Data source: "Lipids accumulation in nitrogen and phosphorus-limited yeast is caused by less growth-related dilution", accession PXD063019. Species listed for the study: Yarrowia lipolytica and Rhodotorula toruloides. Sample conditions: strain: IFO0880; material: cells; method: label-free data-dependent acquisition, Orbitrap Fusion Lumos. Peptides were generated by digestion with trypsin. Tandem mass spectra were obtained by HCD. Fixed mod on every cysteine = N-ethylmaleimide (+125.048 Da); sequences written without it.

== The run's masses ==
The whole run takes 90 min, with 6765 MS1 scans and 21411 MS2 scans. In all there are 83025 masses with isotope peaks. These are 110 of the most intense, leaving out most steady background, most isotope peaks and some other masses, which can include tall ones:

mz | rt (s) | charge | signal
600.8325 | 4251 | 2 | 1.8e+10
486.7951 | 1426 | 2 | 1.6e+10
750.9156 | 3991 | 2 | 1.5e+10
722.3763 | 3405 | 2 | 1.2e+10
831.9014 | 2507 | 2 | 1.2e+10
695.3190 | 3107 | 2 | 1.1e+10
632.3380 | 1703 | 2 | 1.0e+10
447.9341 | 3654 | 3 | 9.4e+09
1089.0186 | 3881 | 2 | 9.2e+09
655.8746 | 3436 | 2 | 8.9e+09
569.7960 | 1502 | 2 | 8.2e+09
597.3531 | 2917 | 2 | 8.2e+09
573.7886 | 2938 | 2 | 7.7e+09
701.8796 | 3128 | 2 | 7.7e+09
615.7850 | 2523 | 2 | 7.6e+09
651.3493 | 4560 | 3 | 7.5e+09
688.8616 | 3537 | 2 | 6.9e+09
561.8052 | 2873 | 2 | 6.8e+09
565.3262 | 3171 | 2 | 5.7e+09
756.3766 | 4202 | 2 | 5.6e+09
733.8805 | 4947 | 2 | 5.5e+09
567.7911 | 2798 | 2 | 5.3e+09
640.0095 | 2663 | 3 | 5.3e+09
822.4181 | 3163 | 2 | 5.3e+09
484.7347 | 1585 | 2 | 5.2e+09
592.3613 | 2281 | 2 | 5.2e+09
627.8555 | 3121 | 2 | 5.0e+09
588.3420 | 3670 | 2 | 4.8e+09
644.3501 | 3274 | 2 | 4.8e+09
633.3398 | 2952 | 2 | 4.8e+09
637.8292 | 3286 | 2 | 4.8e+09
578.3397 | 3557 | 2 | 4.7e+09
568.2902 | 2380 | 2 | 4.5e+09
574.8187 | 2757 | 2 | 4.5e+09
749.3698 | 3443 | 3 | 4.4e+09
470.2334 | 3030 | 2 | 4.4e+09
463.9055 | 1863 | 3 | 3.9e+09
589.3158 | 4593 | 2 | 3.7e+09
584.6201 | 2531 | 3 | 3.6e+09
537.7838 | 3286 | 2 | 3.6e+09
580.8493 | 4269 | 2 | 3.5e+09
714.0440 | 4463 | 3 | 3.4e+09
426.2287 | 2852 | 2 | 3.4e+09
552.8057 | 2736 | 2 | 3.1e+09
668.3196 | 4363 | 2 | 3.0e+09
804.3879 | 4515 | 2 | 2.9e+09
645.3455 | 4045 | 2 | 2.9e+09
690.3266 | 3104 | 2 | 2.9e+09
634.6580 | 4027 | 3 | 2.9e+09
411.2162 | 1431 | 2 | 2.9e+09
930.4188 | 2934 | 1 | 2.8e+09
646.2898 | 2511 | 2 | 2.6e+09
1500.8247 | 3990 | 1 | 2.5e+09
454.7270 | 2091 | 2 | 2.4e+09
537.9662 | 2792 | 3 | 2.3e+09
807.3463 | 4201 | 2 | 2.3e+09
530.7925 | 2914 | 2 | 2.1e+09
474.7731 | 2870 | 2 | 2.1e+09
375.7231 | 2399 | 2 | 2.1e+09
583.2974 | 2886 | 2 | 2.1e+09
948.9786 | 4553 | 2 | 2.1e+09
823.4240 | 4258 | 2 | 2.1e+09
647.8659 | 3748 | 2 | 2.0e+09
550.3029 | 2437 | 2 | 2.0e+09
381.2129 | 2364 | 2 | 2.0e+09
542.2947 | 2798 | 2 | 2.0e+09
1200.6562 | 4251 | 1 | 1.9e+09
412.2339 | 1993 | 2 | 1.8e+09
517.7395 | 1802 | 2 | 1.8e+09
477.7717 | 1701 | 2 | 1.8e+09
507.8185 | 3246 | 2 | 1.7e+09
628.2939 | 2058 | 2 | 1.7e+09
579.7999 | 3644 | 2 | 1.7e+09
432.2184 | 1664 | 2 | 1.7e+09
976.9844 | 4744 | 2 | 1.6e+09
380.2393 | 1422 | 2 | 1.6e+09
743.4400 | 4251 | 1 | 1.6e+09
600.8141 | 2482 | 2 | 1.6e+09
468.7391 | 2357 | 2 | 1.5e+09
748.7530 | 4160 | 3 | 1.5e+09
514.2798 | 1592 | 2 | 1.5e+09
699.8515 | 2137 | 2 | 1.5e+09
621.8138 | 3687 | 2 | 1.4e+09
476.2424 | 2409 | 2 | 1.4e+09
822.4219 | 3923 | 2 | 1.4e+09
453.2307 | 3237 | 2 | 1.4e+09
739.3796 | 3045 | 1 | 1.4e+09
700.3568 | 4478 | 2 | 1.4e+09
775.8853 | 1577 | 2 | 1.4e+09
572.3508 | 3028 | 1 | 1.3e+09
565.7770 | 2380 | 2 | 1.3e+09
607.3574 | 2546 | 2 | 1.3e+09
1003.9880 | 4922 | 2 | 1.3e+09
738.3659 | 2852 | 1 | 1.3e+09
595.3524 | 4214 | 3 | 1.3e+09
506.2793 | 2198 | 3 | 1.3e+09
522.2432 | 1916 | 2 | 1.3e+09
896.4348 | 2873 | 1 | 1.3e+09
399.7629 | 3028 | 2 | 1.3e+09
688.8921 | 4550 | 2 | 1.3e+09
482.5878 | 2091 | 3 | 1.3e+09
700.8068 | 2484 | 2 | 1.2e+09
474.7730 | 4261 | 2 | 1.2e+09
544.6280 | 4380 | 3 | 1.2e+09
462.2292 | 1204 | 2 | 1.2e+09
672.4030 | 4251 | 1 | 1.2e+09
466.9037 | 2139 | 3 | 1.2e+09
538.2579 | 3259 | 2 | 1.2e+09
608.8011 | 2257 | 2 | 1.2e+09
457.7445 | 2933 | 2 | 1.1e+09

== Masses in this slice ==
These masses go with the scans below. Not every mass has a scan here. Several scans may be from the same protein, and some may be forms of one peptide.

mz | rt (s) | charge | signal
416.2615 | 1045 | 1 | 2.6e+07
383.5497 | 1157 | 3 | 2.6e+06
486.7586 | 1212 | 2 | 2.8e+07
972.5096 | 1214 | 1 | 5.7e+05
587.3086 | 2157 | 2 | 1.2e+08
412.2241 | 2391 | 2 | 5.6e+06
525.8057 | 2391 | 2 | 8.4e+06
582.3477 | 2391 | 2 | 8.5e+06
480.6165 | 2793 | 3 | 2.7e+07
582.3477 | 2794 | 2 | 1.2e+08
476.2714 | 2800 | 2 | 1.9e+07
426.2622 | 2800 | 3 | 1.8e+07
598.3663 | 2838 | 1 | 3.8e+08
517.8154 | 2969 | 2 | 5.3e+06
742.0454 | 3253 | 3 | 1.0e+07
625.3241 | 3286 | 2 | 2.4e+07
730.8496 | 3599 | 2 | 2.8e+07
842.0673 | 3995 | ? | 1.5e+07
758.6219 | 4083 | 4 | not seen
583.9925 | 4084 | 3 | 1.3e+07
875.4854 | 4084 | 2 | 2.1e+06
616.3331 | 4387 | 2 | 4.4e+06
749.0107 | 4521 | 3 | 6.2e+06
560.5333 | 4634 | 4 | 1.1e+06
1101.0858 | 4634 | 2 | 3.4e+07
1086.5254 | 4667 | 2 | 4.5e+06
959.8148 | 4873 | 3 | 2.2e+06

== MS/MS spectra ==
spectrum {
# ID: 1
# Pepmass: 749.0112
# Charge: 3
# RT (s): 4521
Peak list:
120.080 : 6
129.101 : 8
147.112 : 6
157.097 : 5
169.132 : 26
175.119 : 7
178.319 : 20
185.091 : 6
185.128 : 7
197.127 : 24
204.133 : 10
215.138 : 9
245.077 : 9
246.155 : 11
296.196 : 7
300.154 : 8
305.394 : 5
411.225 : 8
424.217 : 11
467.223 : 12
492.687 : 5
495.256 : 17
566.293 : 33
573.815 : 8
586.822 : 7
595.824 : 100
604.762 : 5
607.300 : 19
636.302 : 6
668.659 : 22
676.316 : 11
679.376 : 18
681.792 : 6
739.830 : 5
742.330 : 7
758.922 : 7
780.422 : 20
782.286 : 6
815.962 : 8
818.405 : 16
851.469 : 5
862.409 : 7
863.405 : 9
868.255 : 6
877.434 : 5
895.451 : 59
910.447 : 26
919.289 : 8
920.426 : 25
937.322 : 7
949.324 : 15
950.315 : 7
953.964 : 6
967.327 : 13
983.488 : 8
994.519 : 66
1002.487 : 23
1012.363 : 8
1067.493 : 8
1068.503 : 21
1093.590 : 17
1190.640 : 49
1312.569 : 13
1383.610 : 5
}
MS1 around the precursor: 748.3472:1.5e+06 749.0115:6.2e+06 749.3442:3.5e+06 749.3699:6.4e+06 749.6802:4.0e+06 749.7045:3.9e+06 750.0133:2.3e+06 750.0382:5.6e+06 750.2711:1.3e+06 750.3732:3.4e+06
Suggested sequence: not identified

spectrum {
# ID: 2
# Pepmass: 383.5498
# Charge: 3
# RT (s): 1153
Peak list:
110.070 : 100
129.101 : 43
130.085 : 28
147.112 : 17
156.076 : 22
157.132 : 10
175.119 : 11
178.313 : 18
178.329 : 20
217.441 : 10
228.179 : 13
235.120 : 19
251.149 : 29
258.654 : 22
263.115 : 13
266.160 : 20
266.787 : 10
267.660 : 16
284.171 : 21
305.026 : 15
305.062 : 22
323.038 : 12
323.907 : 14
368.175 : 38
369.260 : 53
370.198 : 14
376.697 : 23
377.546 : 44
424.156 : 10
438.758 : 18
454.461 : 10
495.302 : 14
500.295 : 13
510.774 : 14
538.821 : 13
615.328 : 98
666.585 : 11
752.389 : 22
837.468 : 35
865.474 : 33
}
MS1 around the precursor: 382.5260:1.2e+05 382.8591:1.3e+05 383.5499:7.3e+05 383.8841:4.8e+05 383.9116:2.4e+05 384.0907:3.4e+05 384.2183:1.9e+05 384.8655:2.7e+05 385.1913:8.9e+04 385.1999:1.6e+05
Suggested sequence: RVLMDHIHK
Estimated confidence: high, 99%
Could also be: -
What each peak is: [(110.070, "Imm-H"), (129.101, "y1-H2O"), (130.085, "y1-NH3"), (147.112, "y1"), (228.179, "a2"), (251.149, "HI internal"), (266.160, "y2-H2O"), (267.660, "y4(2+)"), (284.171, "y2"), (369.260, "b3"), (376.697, "b6(2+)"), (377.546, "prec-H2O(3+)"), (500.295, "b4"), (615.328, "b5"), (752.389, "b6"), (865.474, "b7")]

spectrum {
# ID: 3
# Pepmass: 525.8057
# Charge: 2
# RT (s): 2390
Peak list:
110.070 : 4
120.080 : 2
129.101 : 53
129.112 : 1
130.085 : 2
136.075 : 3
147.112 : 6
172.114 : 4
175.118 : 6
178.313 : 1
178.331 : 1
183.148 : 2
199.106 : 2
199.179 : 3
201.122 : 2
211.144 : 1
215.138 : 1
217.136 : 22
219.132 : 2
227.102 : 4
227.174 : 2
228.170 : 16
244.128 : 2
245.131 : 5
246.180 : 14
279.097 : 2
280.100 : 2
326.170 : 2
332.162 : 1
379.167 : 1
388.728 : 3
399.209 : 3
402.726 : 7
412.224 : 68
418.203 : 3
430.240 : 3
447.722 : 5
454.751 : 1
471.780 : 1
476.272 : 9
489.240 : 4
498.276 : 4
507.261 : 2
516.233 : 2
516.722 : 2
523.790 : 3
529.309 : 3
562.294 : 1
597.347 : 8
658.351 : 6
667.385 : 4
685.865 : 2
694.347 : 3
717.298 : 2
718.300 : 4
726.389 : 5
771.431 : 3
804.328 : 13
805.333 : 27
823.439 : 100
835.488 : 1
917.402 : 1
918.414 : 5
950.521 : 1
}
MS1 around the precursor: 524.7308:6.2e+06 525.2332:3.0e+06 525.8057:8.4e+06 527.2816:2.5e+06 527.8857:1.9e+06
Suggested sequence: VKPEVVHSR
Estimated confidence: high, 99%
Could also be: -
What each peak is: [(110.070, "Imm-H"), (129.112, "Imm-R"), (175.118, "y1"), (199.106, "PE-CO internal"), (211.144, "b2-NH3"), (227.102, "PE internal"), (228.170, "b2"), (326.170, "PEV internal"), (399.209, "y3"), (412.224, "y7(2+)"), (430.240, "b8-NH3(2+)"), (476.272, "y8(2+)"), (498.276, "y4"), (562.294, "PEVVH internal"), (597.347, "y5"), (726.389, "y6"), (823.439, "y7")]

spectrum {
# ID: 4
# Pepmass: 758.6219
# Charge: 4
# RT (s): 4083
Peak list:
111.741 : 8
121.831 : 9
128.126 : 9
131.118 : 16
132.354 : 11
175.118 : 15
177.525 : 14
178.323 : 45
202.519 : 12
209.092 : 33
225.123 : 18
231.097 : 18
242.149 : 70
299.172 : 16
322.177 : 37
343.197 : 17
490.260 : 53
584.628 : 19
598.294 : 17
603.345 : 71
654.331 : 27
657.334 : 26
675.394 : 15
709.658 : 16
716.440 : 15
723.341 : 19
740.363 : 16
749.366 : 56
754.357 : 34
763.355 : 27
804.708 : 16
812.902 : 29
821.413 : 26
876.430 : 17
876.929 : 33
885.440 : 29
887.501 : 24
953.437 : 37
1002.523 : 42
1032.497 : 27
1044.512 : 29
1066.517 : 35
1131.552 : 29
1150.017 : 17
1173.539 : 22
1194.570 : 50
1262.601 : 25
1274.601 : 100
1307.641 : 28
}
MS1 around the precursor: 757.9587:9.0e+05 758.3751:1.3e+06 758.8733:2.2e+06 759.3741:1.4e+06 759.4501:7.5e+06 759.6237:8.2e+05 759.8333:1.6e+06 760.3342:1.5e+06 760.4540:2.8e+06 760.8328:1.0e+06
Suggested sequence: QAVIN(+0.98)GPHQHPGASFVQMEDGNLISLDR
Estimated confidence: medium, 80%
Could also be: -
What each peak is: [(175.118, "y1"), (299.172, "b3"), (490.260, "y4"), (603.345, "y5"), (716.440, "y6"), (754.357, "prec-NH3(4+)"), (763.355, "b15-NH3(2+)"), (812.902, "b16-NH3(2+)"), (821.413, "b16(2+)"), (876.430, "b17-H2O(2+)"), (876.929, "b17-NH3(2+)"), (885.440, "b17(2+)"), (887.501, "y8"), (1002.523, "y9"), (1066.517, "b10-NH3"), (1131.552, "y10"), (1150.017, "b22-NH3(2+)"), (1262.601, "y11")]

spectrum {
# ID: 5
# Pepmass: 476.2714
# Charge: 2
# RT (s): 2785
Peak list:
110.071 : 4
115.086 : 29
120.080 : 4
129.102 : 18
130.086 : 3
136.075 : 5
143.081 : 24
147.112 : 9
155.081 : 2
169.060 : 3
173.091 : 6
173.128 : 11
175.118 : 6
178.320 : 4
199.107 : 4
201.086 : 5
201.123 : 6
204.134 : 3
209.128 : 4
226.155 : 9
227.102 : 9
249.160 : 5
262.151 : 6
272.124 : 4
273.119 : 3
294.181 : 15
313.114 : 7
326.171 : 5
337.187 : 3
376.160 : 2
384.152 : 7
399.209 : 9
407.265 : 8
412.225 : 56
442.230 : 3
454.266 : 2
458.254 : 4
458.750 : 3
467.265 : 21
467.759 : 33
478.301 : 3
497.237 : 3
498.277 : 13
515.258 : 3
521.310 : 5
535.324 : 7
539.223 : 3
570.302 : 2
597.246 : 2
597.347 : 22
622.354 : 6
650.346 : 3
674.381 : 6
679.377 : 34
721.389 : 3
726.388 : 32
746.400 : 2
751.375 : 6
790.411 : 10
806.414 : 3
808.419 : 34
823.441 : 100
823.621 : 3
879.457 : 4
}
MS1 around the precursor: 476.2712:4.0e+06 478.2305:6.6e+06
Relative to scan 3, this peptide measures about 99.07 Da lighter. Shared peaks include scan 3's y1, y3, y4, y5, y6, y7 and y7(2+).
Suggested sequence: KPEVVHSR
Estimated confidence: high, 99%
Could also be: -
What each peak is: [(110.071, "Imm-H"), (175.118, "y1"), (199.107, "PE-CO internal"), (209.128, "b2-NH3"), (226.155, "b2"), (227.102, "PE internal"), (262.151, "y2"), (326.171, "PEV internal"), (337.187, "b3-H2O"), (399.209, "y3"), (412.225, "y7(2+)"), (454.266, "b4"), (467.265, "prec-H2O(2+)"), (467.759, "prec-NH3(2+)"), (498.277, "y4"), (535.324, "b5-H2O"), (597.347, "y5"), (726.388, "y6"), (806.414, "y7-NH3"), (823.441, "y7")]

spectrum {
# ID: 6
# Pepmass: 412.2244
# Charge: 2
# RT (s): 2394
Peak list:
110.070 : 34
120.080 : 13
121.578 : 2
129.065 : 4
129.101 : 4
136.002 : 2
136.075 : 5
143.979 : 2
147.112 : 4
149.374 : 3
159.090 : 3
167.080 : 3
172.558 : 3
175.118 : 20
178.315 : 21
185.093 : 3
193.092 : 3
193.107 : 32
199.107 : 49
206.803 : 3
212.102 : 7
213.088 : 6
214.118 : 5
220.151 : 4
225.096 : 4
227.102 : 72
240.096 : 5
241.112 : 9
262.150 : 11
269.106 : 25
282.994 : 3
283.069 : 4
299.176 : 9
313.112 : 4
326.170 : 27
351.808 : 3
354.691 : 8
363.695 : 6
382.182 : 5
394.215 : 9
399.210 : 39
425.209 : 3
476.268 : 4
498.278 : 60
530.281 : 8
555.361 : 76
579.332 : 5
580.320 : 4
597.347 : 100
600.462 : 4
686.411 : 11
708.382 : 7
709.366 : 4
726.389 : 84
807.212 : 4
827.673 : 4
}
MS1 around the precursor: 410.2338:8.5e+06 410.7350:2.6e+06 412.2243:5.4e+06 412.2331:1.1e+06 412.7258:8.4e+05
Relative to scan 5, this peptide measures about 128.09 Da lighter. The peaks in common include scan 5's y1, y2, y3, y4, y5 and y6. Shifted by that mass: scan 5's b4 to 326.170 (b3 here).
Suggested sequence: PEVVHSR
Estimated confidence: high, 99%
Could also be: -
What each peak is: [(110.070, "Imm-H"), (175.118, "y1"), (199.107, "a2"), (225.096, "HS internal"), (227.102, "b2"), (262.150, "y2"), (299.176, "y5(2+)"), (326.170, "b3"), (354.691, "y6-H2O(2+)"), (363.695, "y6(2+)"), (382.182, "y3-NH3"), (399.210, "y3"), (498.278, "y4"), (579.332, "y5-H2O"), (580.320, "y5-NH3"), (597.347, "y5"), (708.382, "y6-H2O"), (709.366, "y6-NH3"), (726.389, "y6")]

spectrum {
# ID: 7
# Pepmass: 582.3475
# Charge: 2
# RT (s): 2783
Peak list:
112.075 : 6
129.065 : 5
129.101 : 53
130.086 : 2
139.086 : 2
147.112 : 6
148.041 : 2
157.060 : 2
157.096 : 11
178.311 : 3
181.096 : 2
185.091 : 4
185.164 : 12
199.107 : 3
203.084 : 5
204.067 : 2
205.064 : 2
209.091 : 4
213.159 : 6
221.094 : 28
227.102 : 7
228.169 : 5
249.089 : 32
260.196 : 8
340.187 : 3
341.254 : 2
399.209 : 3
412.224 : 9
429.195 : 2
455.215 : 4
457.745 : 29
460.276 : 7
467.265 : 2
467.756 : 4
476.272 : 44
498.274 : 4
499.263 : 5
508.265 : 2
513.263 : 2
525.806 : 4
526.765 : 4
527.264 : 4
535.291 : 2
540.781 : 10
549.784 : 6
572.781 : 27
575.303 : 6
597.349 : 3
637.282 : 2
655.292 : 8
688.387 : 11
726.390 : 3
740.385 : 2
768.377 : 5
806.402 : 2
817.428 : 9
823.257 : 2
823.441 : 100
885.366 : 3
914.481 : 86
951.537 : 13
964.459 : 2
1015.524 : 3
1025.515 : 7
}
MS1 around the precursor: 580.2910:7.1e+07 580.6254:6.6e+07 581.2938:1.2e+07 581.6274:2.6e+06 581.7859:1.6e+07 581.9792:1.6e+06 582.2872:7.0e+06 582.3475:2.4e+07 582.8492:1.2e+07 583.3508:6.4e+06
Relative to scan 3, the neutral mass is about 113.08 Da heavier. Shared peaks include that scan's y3, y4, y5, y6, y7, y7(2+) and y8(2+). Moved by the same mass: scan 3's b2 to 341.254 (b3 here).
Suggested sequence: IVKPEVVHSR
Estimated confidence: high, 99%
Could also be: -
What each peak is: [(185.164, "a2"), (213.159, "b2"), (341.254, "b3"), (399.209, "y3"), (412.224, "y7(2+)"), (467.265, "y8-H2O(2+)"), (467.756, "y8-NH3(2+)"), (476.272, "y8(2+)"), (498.274, "y4"), (525.806, "y9(2+)"), (597.349, "y5"), (726.390, "y6"), (823.441, "y7"), (951.537, "y8")]

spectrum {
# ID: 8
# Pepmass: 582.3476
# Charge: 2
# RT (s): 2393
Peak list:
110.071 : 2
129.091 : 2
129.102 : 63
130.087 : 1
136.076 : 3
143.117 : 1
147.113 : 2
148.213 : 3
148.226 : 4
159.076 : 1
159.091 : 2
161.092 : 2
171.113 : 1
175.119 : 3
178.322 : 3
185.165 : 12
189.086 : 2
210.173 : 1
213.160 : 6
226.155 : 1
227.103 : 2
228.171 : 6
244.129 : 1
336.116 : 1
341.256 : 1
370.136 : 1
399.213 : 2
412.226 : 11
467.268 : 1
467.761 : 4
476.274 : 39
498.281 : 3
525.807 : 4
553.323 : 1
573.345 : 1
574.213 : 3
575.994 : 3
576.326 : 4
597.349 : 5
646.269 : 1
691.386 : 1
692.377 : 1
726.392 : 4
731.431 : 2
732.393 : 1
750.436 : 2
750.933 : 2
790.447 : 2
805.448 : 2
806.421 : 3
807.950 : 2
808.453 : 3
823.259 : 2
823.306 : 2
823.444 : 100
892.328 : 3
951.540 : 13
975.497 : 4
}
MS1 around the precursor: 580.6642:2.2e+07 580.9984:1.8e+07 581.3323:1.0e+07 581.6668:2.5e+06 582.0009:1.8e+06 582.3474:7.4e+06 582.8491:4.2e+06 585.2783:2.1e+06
Same precursor as scan 7, but 7 min earlier. The peaks in common include that scan's y4, y5, y6, y7, y7(2+), y8, y8(2+) and y9(2+).
Suggested sequence: IVKPEVVHSR
Estimated confidence: high, 99%
Could also be: -
What each peak is: [(110.071, "Imm-H"), (175.119, "y1"), (185.165, "a2"), (213.160, "b2"), (226.155, "KP internal"), (227.103, "PE internal"), (228.171, "VK internal"), (341.256, "b3"), (399.213, "y3"), (412.226, "y7(2+)"), (467.268, "y8-H2O(2+)"), (467.761, "y8-NH3(2+)"), (476.274, "y8(2+)"), (498.281, "y4"), (525.807, "y9(2+)"), (573.345, "prec-H2O(2+)"), (597.349, "y5"), (726.392, "y6"), (806.421, "y7-NH3"), (823.444, "y7"), (951.540, "y8")]

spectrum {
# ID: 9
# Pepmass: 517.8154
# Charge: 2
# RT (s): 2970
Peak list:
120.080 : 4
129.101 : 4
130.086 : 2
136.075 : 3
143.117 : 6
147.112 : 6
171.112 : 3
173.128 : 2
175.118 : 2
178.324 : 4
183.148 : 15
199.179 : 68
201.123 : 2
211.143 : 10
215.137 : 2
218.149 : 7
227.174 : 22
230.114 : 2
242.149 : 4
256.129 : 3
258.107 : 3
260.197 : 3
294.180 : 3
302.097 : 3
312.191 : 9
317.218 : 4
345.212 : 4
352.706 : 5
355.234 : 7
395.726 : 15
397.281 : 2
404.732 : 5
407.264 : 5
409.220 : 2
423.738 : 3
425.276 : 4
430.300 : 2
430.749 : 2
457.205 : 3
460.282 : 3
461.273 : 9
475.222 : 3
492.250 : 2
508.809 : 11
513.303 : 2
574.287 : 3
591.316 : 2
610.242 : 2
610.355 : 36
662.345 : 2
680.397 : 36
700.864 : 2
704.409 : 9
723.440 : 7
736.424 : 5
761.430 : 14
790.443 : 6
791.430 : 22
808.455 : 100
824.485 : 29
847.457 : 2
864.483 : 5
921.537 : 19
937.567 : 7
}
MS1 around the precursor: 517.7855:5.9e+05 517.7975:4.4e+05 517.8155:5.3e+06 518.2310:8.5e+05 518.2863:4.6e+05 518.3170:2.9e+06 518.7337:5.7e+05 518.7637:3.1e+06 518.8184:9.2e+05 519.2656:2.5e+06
Suggested sequence: IIQYSLVAK
Estimated confidence: high, 99%
Could also be: -
What each peak is: [(129.101, "y1-H2O"), (130.086, "y1-NH3"), (136.075, "Imm-Y"), (143.117, "VA-CO internal"), (147.112, "y1"), (171.112, "VA internal"), (199.179, "a2"), (201.123, "y2-NH3"), (218.149, "y2"), (227.174, "b2"), (242.149, "IQ internal"), (317.218, "y3"), (355.234, "b3"), (395.726, "y7-H2O(2+)"), (404.732, "y7(2+)"), (430.300, "y4"), (461.273, "y8(2+)"), (508.809, "prec-H2O(2+)"), (680.397, "y6"), (790.443, "y7-H2O"), (791.430, "y7-NH3"), (808.455, "y7"), (921.537, "y8")]

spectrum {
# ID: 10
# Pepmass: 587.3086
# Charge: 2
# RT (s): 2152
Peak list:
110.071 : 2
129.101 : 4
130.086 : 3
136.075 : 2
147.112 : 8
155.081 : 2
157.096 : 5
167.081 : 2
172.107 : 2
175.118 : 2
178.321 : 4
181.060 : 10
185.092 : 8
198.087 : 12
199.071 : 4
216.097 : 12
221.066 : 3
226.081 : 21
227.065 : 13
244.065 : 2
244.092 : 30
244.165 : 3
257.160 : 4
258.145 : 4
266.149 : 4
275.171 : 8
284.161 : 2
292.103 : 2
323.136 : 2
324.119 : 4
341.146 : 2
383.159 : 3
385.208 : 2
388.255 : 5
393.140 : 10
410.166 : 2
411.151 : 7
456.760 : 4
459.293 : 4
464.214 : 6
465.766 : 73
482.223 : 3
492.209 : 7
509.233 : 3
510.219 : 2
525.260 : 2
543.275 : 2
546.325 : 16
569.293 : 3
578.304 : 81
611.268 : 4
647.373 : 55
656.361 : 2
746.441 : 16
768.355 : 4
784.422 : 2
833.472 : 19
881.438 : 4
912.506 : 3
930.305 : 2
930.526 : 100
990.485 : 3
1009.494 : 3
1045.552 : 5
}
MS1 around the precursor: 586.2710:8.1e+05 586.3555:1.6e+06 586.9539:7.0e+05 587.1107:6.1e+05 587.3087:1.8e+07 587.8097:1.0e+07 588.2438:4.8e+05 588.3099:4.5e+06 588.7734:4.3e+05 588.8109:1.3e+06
Suggested sequence: QDPSVTSALQK
Estimated confidence: high, 99%
Could also be: -
What each peak is: [(129.101, "y1-H2O"), (130.086, "y1-NH3"), (147.112, "y1"), (157.096, "PS-CO internal"), (167.081, "PS-H2O internal"), (185.092, "PS internal"), (216.097, "a2"), (226.081, "b2-H2O"), (227.065, "b2-NH3"), (244.092, "b2"), (257.160, "y2-H2O"), (258.145, "y2-NH3"), (266.149, "PSV-H2O internal"), (275.171, "y2"), (284.161, "PSV internal"), (323.136, "b3-H2O"), (324.119, "b3-NH3"), (341.146, "b3"), (385.208, "PSVT internal"), (388.255, "y3"), (410.166, "b4-H2O"), (411.151, "b4-NH3"), (456.760, "y9-H2O(2+)"), (459.293, "y4"), (465.766, "y9(2+)"), (509.233, "b5-H2O"), (510.219, "b5-NH3"), (543.275, "PSVTSA internal"), (546.325, "y5"), (578.304, "prec-H2O(2+)"), (611.268, "b6-NH3"), (647.373, "y6"), (746.441, "y7"), (768.355, "b8-H2O"), (833.472, "y8"), (881.438, "b9-H2O"), (930.526, "y9"), (1009.494, "b10-H2O"), (1045.552, "y10")]

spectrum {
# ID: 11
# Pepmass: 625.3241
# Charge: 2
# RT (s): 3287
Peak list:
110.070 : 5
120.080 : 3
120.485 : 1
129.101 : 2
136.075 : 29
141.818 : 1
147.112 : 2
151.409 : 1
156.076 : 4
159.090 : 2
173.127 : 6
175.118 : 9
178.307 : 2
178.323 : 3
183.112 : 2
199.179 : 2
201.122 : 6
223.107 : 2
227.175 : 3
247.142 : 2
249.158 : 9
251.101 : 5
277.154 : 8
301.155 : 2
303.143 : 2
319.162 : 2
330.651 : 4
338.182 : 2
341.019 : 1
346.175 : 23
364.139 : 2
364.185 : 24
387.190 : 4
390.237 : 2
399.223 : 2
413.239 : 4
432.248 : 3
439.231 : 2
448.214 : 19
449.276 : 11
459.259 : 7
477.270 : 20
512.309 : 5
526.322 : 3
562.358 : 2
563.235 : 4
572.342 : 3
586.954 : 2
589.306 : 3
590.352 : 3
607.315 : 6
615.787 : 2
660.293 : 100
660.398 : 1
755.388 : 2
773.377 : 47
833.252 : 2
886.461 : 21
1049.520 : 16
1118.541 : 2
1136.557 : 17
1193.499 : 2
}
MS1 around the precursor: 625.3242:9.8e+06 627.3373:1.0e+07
Suggested sequence: ISYILPDGTDR
Estimated confidence: high, 99%
Could also be: -
What each peak is: [(136.075, "Imm-Y"), (173.127, "a2"), (175.118, "y1"), (183.112, "b2-H2O"), (199.179, "IL-CO internal"), (201.122, "b2"), (223.107, "SY-CO internal"), (227.175, "IL internal"), (249.158, "YI-CO internal"), (251.101, "SY internal"), (277.154, "YI internal"), (330.651, "y6(2+)"), (346.175, "b3-H2O"), (364.185, "b3"), (387.190, "y7(2+)"), (390.237, "YIL internal"), (448.214, "y4"), (449.276, "a4"), (459.259, "b4-H2O"), (477.270, "b4"), (562.358, "a5"), (563.235, "y5"), (572.342, "b5-H2O"), (590.352, "b5"), (660.293, "y6"), (773.377, "y7"), (886.461, "y8"), (1049.520, "y9"), (1118.541, "y10-H2O"), (1136.557, "y10")]

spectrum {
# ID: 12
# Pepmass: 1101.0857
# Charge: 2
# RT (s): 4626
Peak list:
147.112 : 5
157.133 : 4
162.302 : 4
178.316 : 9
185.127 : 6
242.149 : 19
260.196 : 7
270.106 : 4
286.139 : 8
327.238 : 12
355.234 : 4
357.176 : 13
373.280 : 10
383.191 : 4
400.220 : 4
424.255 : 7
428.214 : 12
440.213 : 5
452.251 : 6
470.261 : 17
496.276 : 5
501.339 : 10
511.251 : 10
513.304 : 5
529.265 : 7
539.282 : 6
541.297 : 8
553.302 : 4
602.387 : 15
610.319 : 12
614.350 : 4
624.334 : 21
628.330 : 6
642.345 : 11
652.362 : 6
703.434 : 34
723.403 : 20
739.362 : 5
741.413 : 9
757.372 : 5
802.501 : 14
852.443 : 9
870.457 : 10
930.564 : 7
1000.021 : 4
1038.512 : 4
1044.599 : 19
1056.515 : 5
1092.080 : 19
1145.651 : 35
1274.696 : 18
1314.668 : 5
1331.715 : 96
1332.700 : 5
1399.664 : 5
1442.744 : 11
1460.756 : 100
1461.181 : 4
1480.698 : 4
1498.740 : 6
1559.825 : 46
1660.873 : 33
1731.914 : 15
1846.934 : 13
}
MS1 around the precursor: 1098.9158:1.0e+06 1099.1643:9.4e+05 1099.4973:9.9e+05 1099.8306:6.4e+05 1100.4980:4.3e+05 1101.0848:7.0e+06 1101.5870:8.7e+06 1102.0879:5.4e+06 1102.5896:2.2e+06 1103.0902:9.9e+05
Suggested sequence: LAGLDATVEGETNQVTTQLIK
Estimated confidence: high, 99%
Could also be: -
What each peak is: [(147.112, "y1"), (157.133, "a2"), (185.127, "b2"), (242.149, "b3"), (260.196, "y2"), (286.139, "GLD internal"), (327.238, "a4"), (355.234, "b4"), (357.176, "AGLD internal"), (373.280, "y3"), (452.251, "b5-H2O"), (470.261, "b5"), (501.339, "y4"), (513.304, "a6"), (541.297, "b6"), (602.387, "y5"), (614.350, "a7"), (624.334, "b7-H2O"), (642.345, "b7"), (703.434, "y6"), (723.403, "b8-H2O"), (741.413, "b8"), (802.501, "y7"), (852.443, "b9-H2O"), (870.457, "b9"), (930.564, "y8"), (1000.021, "y19-H2O(2+)"), (1038.512, "b11-H2O"), (1044.599, "y9"), (1056.515, "b11"), (1092.080, "prec-H2O(2+)"), (1145.651, "y10"), (1274.696, "y11"), (1331.715, "y12"), (1399.664, "b14"), (1442.744, "y13-H2O"), (1460.756, "y13"), (1498.740, "b15"), (1559.825, "y14"), (1660.873, "y15"), (1731.914, "y16"), (1846.934, "y17")]

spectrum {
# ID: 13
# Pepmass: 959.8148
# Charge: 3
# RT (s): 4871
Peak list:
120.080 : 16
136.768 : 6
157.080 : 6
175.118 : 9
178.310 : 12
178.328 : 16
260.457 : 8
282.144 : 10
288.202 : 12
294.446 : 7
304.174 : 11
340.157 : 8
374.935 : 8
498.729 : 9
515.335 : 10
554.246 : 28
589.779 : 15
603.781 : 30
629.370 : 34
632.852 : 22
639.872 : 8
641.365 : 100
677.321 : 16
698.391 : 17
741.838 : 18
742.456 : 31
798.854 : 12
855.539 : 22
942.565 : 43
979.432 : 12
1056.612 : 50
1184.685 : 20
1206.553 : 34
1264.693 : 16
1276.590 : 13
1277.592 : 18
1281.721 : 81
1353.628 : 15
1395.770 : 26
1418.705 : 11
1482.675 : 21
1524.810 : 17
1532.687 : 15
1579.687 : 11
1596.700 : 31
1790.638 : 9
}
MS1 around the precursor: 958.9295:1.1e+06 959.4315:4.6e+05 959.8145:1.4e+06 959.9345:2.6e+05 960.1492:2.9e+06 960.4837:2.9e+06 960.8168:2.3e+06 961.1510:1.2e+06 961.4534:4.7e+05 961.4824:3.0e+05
Suggested sequence: FRPASTM(+15.99)GDQVFENPQNSLLNNILR
Estimated confidence: high, 99%
Could also be: -
What each peak is: [(120.080, "Imm-F"), (175.118, "y1"), (288.202, "y2"), (304.174, "b2"), (515.335, "y4"), (554.246, "b10(2+)"), (603.781, "b11(2+)"), (629.370, "y5"), (632.852, "y11-NH3(2+)"), (641.365, "y11(2+)"), (677.321, "b12(2+)"), (698.391, "y12(2+)"), (741.838, "b13(2+)"), (742.456, "y6"), (798.854, "b14(2+)"), (855.539, "y7"), (942.565, "y8"), (979.432, "b9"), (1056.612, "y9"), (1184.685, "y10"), (1206.553, "b11"), (1264.693, "y11-NH3"), (1281.721, "y11"), (1353.628, "b12"), (1395.770, "y12"), (1482.675, "b13"), (1524.810, "y13"), (1579.687, "b14-NH3"), (1596.700, "b14")]

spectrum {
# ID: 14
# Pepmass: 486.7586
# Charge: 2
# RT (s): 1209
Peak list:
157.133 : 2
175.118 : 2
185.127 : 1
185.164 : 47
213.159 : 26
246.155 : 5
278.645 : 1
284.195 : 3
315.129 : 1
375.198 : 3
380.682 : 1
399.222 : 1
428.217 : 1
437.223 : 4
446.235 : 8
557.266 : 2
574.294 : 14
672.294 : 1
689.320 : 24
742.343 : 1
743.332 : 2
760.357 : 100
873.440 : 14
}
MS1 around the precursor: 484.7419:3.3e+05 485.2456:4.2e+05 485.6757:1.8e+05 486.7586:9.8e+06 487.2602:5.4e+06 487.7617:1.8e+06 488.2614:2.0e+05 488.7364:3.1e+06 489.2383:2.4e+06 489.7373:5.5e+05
Suggested sequence: VLADQAEAR
Estimated confidence: high, 99%
Could also be: -
What each peak is: [(157.133, "LA-CO internal"), (175.118, "y1"), (185.127, "LA internal"), (185.164, "a2"), (213.159, "b2"), (246.155, "y2"), (278.645, "y5-H2O(2+)"), (284.195, "b3"), (315.129, "ADQ internal"), (375.198, "y3"), (380.682, "y7(2+)"), (399.222, "b4"), (437.223, "y8(2+)"), (446.235, "y4"), (557.266, "y5-NH3"), (574.294, "y5"), (672.294, "y6-NH3"), (689.320, "y6"), (742.343, "y7-H2O"), (743.332, "y7-NH3"), (760.357, "y7"), (873.440, "y8")]

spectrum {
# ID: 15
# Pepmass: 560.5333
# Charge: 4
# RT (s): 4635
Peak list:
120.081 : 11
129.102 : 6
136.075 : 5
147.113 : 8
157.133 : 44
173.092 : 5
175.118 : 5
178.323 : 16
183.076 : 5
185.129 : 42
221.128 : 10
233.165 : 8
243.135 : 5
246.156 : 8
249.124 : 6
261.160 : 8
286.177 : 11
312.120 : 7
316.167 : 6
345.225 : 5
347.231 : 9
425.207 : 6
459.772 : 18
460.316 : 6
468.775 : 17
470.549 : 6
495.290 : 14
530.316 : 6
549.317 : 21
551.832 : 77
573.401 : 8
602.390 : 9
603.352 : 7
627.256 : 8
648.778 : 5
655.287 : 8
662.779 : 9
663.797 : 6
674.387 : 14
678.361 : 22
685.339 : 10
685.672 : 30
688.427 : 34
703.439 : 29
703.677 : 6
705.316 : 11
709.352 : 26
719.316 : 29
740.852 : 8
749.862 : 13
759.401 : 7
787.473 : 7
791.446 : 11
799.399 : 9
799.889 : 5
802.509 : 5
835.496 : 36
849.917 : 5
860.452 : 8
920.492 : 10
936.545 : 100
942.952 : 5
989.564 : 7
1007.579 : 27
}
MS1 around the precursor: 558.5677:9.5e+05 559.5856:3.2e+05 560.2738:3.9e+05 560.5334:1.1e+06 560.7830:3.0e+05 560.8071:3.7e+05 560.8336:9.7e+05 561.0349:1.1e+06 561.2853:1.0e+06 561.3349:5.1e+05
Against scan 12, this peptide measures about 37.95 Da heavier. Shared peaks include scan 12's b2, y1, y5, y6 and y7.
Suggested sequence: LAGLDATVEGETNQVTTQLIK + a calcium ion in place of two protons (+37.947 Da) (site open)
Estimated confidence: fairly high, 90%
Could also be: -
What each peak is: [(129.102, "y1-H2O"), (147.113, "y1"), (157.133, "a2"), (185.129, "b2"), (602.390, "y5"), (685.339, "y12(2+)"), (703.439, "y6"), (740.852, "y13-H2O(2+)"), (749.862, "y13(2+)"), (799.399, "y14(2+)"), (802.509, "y7"), (849.917, "y15(2+)"), (942.952, "y17(2+)")]

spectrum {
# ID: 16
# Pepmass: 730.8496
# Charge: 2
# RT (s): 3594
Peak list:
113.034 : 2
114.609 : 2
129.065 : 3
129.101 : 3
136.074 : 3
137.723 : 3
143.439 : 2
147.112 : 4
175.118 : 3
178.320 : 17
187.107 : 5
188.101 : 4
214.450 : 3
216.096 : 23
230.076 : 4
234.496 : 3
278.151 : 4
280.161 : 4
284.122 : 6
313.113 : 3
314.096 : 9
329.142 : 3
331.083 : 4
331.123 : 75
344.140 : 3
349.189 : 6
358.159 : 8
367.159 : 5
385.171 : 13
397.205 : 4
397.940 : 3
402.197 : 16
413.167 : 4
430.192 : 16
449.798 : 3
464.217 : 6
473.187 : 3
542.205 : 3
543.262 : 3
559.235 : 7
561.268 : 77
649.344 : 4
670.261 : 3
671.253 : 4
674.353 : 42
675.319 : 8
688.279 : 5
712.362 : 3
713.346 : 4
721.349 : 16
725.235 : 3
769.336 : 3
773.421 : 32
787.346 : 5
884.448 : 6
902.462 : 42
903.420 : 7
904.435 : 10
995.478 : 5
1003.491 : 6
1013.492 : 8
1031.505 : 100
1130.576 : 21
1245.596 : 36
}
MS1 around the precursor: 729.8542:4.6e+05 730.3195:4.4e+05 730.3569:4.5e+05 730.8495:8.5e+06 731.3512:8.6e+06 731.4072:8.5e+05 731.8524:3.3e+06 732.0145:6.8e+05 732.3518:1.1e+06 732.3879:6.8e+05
Suggested sequence: TNDVEEVLPDAMK
Estimated confidence: high, 99%
Could also be: -
What each peak is: [(129.101, "y1-H2O"), (147.112, "y1"), (188.101, "a2"), (216.096, "b2"), (230.076, "ND internal"), (278.151, "y2"), (284.122, "PDA internal"), (313.113, "b3-H2O"), (314.096, "b3-NH3"), (329.142, "NDV internal"), (331.123, "b3"), (349.189, "y3"), (358.159, "VEE internal"), (397.205, "LPDA internal"), (402.197, "a4"), (413.167, "b4-NH3"), (430.192, "b4"), (464.217, "y4"), (473.187, "DVEE internal"), (542.205, "b5-NH3"), (543.262, "y5-H2O"), (559.235, "b5"), (561.268, "y5"), (670.261, "b6-H2O"), (671.253, "b6-NH3"), (674.353, "y6"), (688.279, "b6"), (769.336, "b7-H2O"), (773.421, "y7"), (787.346, "b7"), (884.448, "y8-H2O"), (902.462, "y8"), (1013.492, "y9-H2O"), (1031.505, "y9"), (1130.576, "y10"), (1245.596, "y11")]

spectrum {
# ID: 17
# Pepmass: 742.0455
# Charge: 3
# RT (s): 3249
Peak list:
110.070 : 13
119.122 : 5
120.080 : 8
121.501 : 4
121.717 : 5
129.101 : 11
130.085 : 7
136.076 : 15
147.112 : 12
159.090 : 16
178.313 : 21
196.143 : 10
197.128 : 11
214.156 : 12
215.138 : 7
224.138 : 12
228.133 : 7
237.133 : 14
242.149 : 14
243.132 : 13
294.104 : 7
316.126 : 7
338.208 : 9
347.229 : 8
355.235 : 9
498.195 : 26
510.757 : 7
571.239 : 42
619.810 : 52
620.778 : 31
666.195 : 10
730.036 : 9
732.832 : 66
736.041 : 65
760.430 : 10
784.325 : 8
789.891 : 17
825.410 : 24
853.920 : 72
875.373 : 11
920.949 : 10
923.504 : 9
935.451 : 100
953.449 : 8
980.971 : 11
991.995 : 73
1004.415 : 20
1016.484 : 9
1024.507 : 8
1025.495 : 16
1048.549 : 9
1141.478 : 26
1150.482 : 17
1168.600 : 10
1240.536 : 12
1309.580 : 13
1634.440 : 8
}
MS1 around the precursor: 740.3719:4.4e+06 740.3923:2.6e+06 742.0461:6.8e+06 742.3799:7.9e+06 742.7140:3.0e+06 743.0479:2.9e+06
Suggested sequence: QLIYGALRPENDYTGEGTVK
Estimated confidence: fairly high, 90%
Could also be: -
What each peak is: [(129.101, "y1-H2O"), (130.085, "y1-NH3"), (136.076, "Imm-Y"), (147.112, "y1"), (214.156, "a2"), (224.138, "b2-H2O"), (242.149, "b2"), (338.208, "b3-NH3"), (347.229, "y3"), (355.235, "b3"), (736.041, "prec-H2O(3+)"), (789.891, "y14(2+)"), (825.410, "y15(2+)"), (853.920, "y16(2+)"), (935.451, "y17(2+)"), (980.971, "b18-H2O(2+)"), (991.995, "y18(2+)"), (1048.549, "y19(2+)"), (1309.580, "y12")]

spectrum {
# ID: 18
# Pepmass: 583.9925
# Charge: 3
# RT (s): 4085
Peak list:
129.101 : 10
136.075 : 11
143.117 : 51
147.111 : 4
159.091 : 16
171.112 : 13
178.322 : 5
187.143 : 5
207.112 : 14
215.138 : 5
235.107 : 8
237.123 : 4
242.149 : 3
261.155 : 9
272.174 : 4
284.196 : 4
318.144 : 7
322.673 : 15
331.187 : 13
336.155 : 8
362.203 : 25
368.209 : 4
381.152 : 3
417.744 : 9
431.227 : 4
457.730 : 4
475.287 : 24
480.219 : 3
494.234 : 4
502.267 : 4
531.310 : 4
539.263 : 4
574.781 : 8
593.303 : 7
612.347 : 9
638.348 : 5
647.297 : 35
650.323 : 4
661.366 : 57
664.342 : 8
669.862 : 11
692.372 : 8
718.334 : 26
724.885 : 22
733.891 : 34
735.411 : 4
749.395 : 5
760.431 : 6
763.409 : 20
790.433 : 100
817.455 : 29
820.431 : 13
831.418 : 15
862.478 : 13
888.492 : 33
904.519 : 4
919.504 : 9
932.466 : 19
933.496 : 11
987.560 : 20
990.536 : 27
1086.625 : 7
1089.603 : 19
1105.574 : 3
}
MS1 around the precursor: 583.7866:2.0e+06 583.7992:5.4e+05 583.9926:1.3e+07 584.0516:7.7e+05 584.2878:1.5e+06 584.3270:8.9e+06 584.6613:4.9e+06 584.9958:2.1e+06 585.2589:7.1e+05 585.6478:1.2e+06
Suggested sequence: GLIQDHVVAGVWLTNK
Estimated confidence: high, 99%
Could also be: -
What each peak is: [(129.101, "y1-H2O"), (143.117, "a2"), (147.111, "y1"), (159.091, "Imm-W"), (171.112, "b2"), (187.143, "LT-CO internal"), (215.138, "LT internal"), (242.149, "IQ internal"), (261.155, "y2"), (284.196, "b3"), (322.673, "y5-NH3(2+)"), (331.187, "y5(2+)"), (362.203, "y3"), (381.152, "QDH internal"), (475.287, "y4"), (480.219, "QDHV internal"), (494.234, "IQDH internal"), (612.347, "y11(2+)"), (638.348, "b12(2+)"), (661.366, "y5"), (664.342, "b6"), (669.862, "y12(2+)"), (724.885, "y13-H2O(2+)"), (733.891, "y13(2+)"), (735.411, "a7"), (760.431, "y6"), (763.409, "b7"), (790.433, "y14(2+)"), (817.455, "y7"), (862.478, "b8"), (888.492, "y8"), (987.560, "y9"), (990.536, "b10"), (1086.625, "y10"), (1089.603, "b11")]

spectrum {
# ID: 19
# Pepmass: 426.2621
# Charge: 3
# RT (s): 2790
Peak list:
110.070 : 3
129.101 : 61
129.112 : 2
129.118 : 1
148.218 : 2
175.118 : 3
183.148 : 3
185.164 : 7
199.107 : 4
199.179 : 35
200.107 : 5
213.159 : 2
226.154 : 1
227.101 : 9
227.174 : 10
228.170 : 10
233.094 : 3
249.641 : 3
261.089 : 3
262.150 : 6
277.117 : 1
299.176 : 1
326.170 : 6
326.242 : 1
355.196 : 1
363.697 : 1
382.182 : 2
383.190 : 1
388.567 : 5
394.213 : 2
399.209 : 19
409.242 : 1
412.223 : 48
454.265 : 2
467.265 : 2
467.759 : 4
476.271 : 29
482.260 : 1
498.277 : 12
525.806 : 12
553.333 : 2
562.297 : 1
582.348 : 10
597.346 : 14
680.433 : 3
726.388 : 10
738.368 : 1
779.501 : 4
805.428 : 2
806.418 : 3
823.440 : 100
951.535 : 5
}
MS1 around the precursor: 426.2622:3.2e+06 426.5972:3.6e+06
Against scan 8, this peptide measures about 113.08 Da heavier. The peaks in common include scan 8's y4, y5, y6, y7, y7(2+), y8, y8(2+) and y9(2+). Moved by the same mass: scan 8's b2 to 326.242 (b3 here).
Suggested sequence: IIVKPEVVHSR
Estimated confidence: high, 99%
Could also be: -
What each peak is: [(110.070, "Imm-H"), (129.112, "Imm-R"), (175.118, "y1"), (185.164, "IV-CO internal"), (199.107, "PE-CO internal"), (199.179, "a2"), (200.107, "y3(2+)"), (213.159, "IV internal"), (226.154, "KP internal"), (227.101, "PE internal"), (227.174, "b2"), (228.170, "VK internal"), (249.641, "y4(2+)"), (262.150, "y2"), (299.176, "y5(2+)"), (326.170, "PEV internal"), (326.242, "b3"), (355.196, "KPE internal"), (363.697, "y6(2+)"), (382.182, "y3-NH3"), (388.567, "y10(3+)"), (399.209, "y3"), (412.223, "y7(2+)"), (454.265, "VKPE internal"), (467.265, "y8-H2O(2+)"), (467.759, "y8-NH3(2+)"), (476.271, "y8(2+)"), (498.277, "y4"), (525.806, "y9(2+)"), (562.297, "PEVVH internal"), (582.348, "y10(2+)"), (597.346, "y5"), (680.433, "b6"), (726.388, "y6"), (779.501, "b7"), (805.428, "y7-H2O"), (806.418, "y7-NH3"), (823.440, "y7"), (951.535, "y8")]

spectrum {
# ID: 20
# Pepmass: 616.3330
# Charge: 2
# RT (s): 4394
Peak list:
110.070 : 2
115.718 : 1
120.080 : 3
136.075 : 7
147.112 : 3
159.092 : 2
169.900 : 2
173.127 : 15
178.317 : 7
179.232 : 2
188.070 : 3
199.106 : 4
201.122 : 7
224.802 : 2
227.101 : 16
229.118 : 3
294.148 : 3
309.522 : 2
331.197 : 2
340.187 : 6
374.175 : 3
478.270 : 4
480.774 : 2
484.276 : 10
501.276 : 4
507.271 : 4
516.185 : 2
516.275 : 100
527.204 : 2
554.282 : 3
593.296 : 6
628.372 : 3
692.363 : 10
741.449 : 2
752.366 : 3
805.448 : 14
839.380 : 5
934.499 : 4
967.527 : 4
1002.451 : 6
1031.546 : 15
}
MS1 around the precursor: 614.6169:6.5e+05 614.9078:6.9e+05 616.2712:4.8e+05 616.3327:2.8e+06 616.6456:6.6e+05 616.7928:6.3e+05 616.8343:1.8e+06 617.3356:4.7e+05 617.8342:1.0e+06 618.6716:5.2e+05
Suggested sequence: SLPEIVDALM(+15.99)K
Estimated confidence: high, 99%
Could also be: -
What each peak is: [(147.112, "y1"), (173.127, "a2"), (199.106, "PE-CO internal"), (201.122, "b2"), (227.101, "PE internal"), (294.148, "y2"), (340.187, "LPE internal"), (478.270, "y4"), (484.276, "y9-CH4SO(2+)"), (507.271, "y9-H2O(2+)"), (516.275, "y9(2+)"), (554.282, "PEIVD internal"), (593.296, "y5"), (692.363, "y6"), (741.449, "y7-CH4SO"), (805.448, "y7"), (934.499, "y8"), (1031.546, "y9")]

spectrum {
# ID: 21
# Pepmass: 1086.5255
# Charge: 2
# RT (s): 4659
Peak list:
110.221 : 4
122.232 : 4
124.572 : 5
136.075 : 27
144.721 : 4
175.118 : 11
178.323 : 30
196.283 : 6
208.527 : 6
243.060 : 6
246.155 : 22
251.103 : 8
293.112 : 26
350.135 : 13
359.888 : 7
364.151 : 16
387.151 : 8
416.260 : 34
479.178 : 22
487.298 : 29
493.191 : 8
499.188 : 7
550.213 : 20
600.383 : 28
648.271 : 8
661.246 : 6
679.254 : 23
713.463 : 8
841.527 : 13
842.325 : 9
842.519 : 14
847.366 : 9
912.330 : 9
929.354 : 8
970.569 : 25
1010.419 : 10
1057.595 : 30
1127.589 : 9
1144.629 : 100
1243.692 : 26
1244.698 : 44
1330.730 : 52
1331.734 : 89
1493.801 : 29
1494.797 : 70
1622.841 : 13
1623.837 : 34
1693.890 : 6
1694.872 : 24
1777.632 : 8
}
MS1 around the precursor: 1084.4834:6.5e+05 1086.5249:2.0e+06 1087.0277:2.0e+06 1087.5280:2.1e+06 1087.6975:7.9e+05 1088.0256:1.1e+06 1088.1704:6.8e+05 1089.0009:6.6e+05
Suggested sequence: ADYEAEYSVSSEQILAGIAR
Estimated confidence: high, 99%
Could also be: -
What each peak is: [(136.075, "Imm-Y"), (175.118, "y1"), (246.155, "y2"), (251.103, "YS internal"), (293.112, "YE internal"), (350.135, "b3"), (364.151, "YEA internal"), (416.260, "y4"), (479.178, "b4"), (487.298, "y5"), (493.191, "YEAE internal"), (550.213, "b5"), (600.383, "y6"), (661.246, "b6-H2O"), (679.254, "b6"), (713.463, "y7"), (841.527, "y8"), (842.325, "b7"), (929.354, "b8"), (970.569, "y9"), (1010.419, "b9-H2O"), (1057.595, "y10"), (1127.589, "y11-NH3"), (1144.629, "y11"), (1243.692, "y12"), (1330.730, "y13"), (1493.801, "y14"), (1622.841, "y15"), (1693.890, "y16")]

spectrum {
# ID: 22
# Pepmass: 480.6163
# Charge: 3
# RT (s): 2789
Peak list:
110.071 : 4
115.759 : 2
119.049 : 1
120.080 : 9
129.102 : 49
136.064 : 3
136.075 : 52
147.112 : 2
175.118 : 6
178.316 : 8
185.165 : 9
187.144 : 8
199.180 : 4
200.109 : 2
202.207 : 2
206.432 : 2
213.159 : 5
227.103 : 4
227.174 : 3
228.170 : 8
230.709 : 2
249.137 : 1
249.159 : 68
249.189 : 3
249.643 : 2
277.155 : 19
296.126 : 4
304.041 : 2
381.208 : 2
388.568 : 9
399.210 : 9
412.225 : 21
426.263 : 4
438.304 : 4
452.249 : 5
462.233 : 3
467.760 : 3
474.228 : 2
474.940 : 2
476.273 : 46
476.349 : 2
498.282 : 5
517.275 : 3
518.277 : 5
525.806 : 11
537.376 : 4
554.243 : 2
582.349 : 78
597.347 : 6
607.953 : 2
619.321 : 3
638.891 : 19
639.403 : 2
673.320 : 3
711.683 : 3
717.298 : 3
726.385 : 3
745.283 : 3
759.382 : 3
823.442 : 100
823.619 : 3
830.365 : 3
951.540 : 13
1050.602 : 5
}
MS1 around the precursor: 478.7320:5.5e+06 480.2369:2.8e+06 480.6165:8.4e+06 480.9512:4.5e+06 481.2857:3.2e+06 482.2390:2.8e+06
Against scan 19, the neutral mass is about 163.06 Da heavier. Recurring here: that scan's y6, y7, y7(2+), y8, y8(2+), y9(2+), y10(2+) and y10(3+).
Suggested sequence: YIIVKPEVVHSR
Estimated confidence: high, 99%
Could also be: -
What each peak is: [(110.071, "Imm-H"), (136.075, "Imm-Y"), (175.118, "y1"), (185.165, "IV-CO internal"), (199.180, "II-CO internal"), (200.109, "y3(2+)"), (213.159, "IV internal"), (227.103, "PE internal"), (227.174, "II internal"), (228.170, "VK internal"), (249.159, "a2"), (249.643, "y4(2+)"), (277.155, "b2"), (388.568, "y10(3+)"), (399.210, "y3"), (412.225, "y7(2+)"), (426.263, "y11(3+)"), (467.760, "y8-NH3(2+)"), (474.940, "prec-NH3(3+)"), (476.273, "y8(2+)"), (498.282, "y4"), (525.806, "y9(2+)"), (582.349, "y10(2+)"), (597.347, "y5"), (638.891, "y11(2+)"), (726.385, "y6"), (823.442, "y7"), (951.540, "y8"), (1050.602, "y9")]

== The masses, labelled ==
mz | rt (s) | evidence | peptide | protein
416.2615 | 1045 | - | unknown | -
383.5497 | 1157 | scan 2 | RVLMDHIHK | 60S ribosomal protein l19 (A0A511K6X1)
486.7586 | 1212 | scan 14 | VLADQAEAR | 60S ribosomal protein l19 (A0A511K6X1)
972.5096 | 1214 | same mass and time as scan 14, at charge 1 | VLADQAEAR | 60S ribosomal protein l19 (A0A511K6X1)
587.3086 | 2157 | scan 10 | QDPSVTSALQK | V-type proton ATPase subunit C (A0A0K3C7S8)
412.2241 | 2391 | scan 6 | PEVVHSR | 60S ribosomal protein l19 (A0A511K6X1)
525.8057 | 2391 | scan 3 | VKPEVVHSR | 60S ribosomal protein l19 (A0A511K6X1)
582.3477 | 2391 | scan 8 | IVKPEVVHSR | 60S ribosomal protein l19 (A0A511K6X1)
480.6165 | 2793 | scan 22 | YIIVKPEVVHSR | 60S ribosomal protein l19 (A0A511K6X1)
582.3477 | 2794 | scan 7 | IVKPEVVHSR | 60S ribosomal protein l19 (A0A511K6X1)
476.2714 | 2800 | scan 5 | KPEVVHSR | 60S ribosomal protein l19 (A0A511K6X1)
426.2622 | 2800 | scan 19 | IIVKPEVVHSR | 60S ribosomal protein l19 (A0A511K6X1)
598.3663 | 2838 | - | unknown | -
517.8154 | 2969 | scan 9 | IIQYSLVAK | DNA-directed RNA polymerase subunit (A0A2T0AIQ4)
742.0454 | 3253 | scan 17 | QLIYGALRPENDYTGEGTVK | DNA-directed RNA polymerase subunit (A0A2T0AIQ4)
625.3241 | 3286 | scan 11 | ISYILPDGTDR | V-type proton ATPase subunit C (A0A0K3C7S8)
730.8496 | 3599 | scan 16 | TNDVEEVLPDAMK | DNA-directed RNA polymerase subunit (A0A2T0AIQ4)
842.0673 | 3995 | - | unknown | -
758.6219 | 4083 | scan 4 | QAVIN(+0.98)GPHQHPGASFVQMEDGNLISLDR (uncertain) | DNA-directed RNA polymerase subunit (A0A2T0AIQ4), if the peptide is right
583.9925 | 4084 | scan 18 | GLIQDHVVAGVWLTNK | DNA-directed RNA polymerase subunit (A0A2T0AIQ4)
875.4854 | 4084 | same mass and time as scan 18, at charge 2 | GLIQDHVVAGVWLTNK | DNA-directed RNA polymerase subunit (A0A2T0AIQ4)
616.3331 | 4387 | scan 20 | SLPEIVDALM(+15.99)K | V-type proton ATPase subunit C (A0A0K3C7S8)
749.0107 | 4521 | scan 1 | unknown | -
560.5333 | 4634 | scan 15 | LAGLDATVEGETNQVTTQLIK with a calcium ion in place of two protons (+37.947 Da) (unlocalised) | DNA-directed RNA polymerase subunit (A0A2T0AIQ4)
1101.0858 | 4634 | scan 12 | LAGLDATVEGETNQVTTQLIK | DNA-directed RNA polymerase subunit (A0A2T0AIQ4)
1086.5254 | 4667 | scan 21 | ADYEAEYSVSSEQILAGIAR | DNA-directed RNA polymerase subunit (A0A2T0AIQ4)
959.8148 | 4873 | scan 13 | FRPASTM(+15.99)GDQVFENPQNSLLNNILR | DNA-directed RNA polymerase subunit (A0A2T0AIQ4)

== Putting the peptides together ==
- Scans 2, 3, 5, 6, 7, 8, 14, 19 and 22: 8 peptides of 60S ribosomal protein l19 (Rt10032_c01g0106, A0A511K6X1). These scans cover residues 49-60, 143-151 and 161-169 of its 202 residues.
- Scans 9, 12, 13, 15, 16, 17, 18 and 21: 7 peptides of DNA-directed RNA polymerase subunit (AAT19DRAFT_8942, A0A2T0AIQ4). These scans cover residues 259-267, 427-451, 757-772, 783-802, 981-1001, 1181-1193 and 1399-1418 of its 1782 residues. Scan 4 may belong here too.
- Scans 10, 11 and 20: 3 peptides of V-type proton ATPase subunit C (FGENESH: predicted gene_1.754, A0A0K3C7S8). These scans cover residues 109-119, 167-177 and 197-207 of its 470 residues.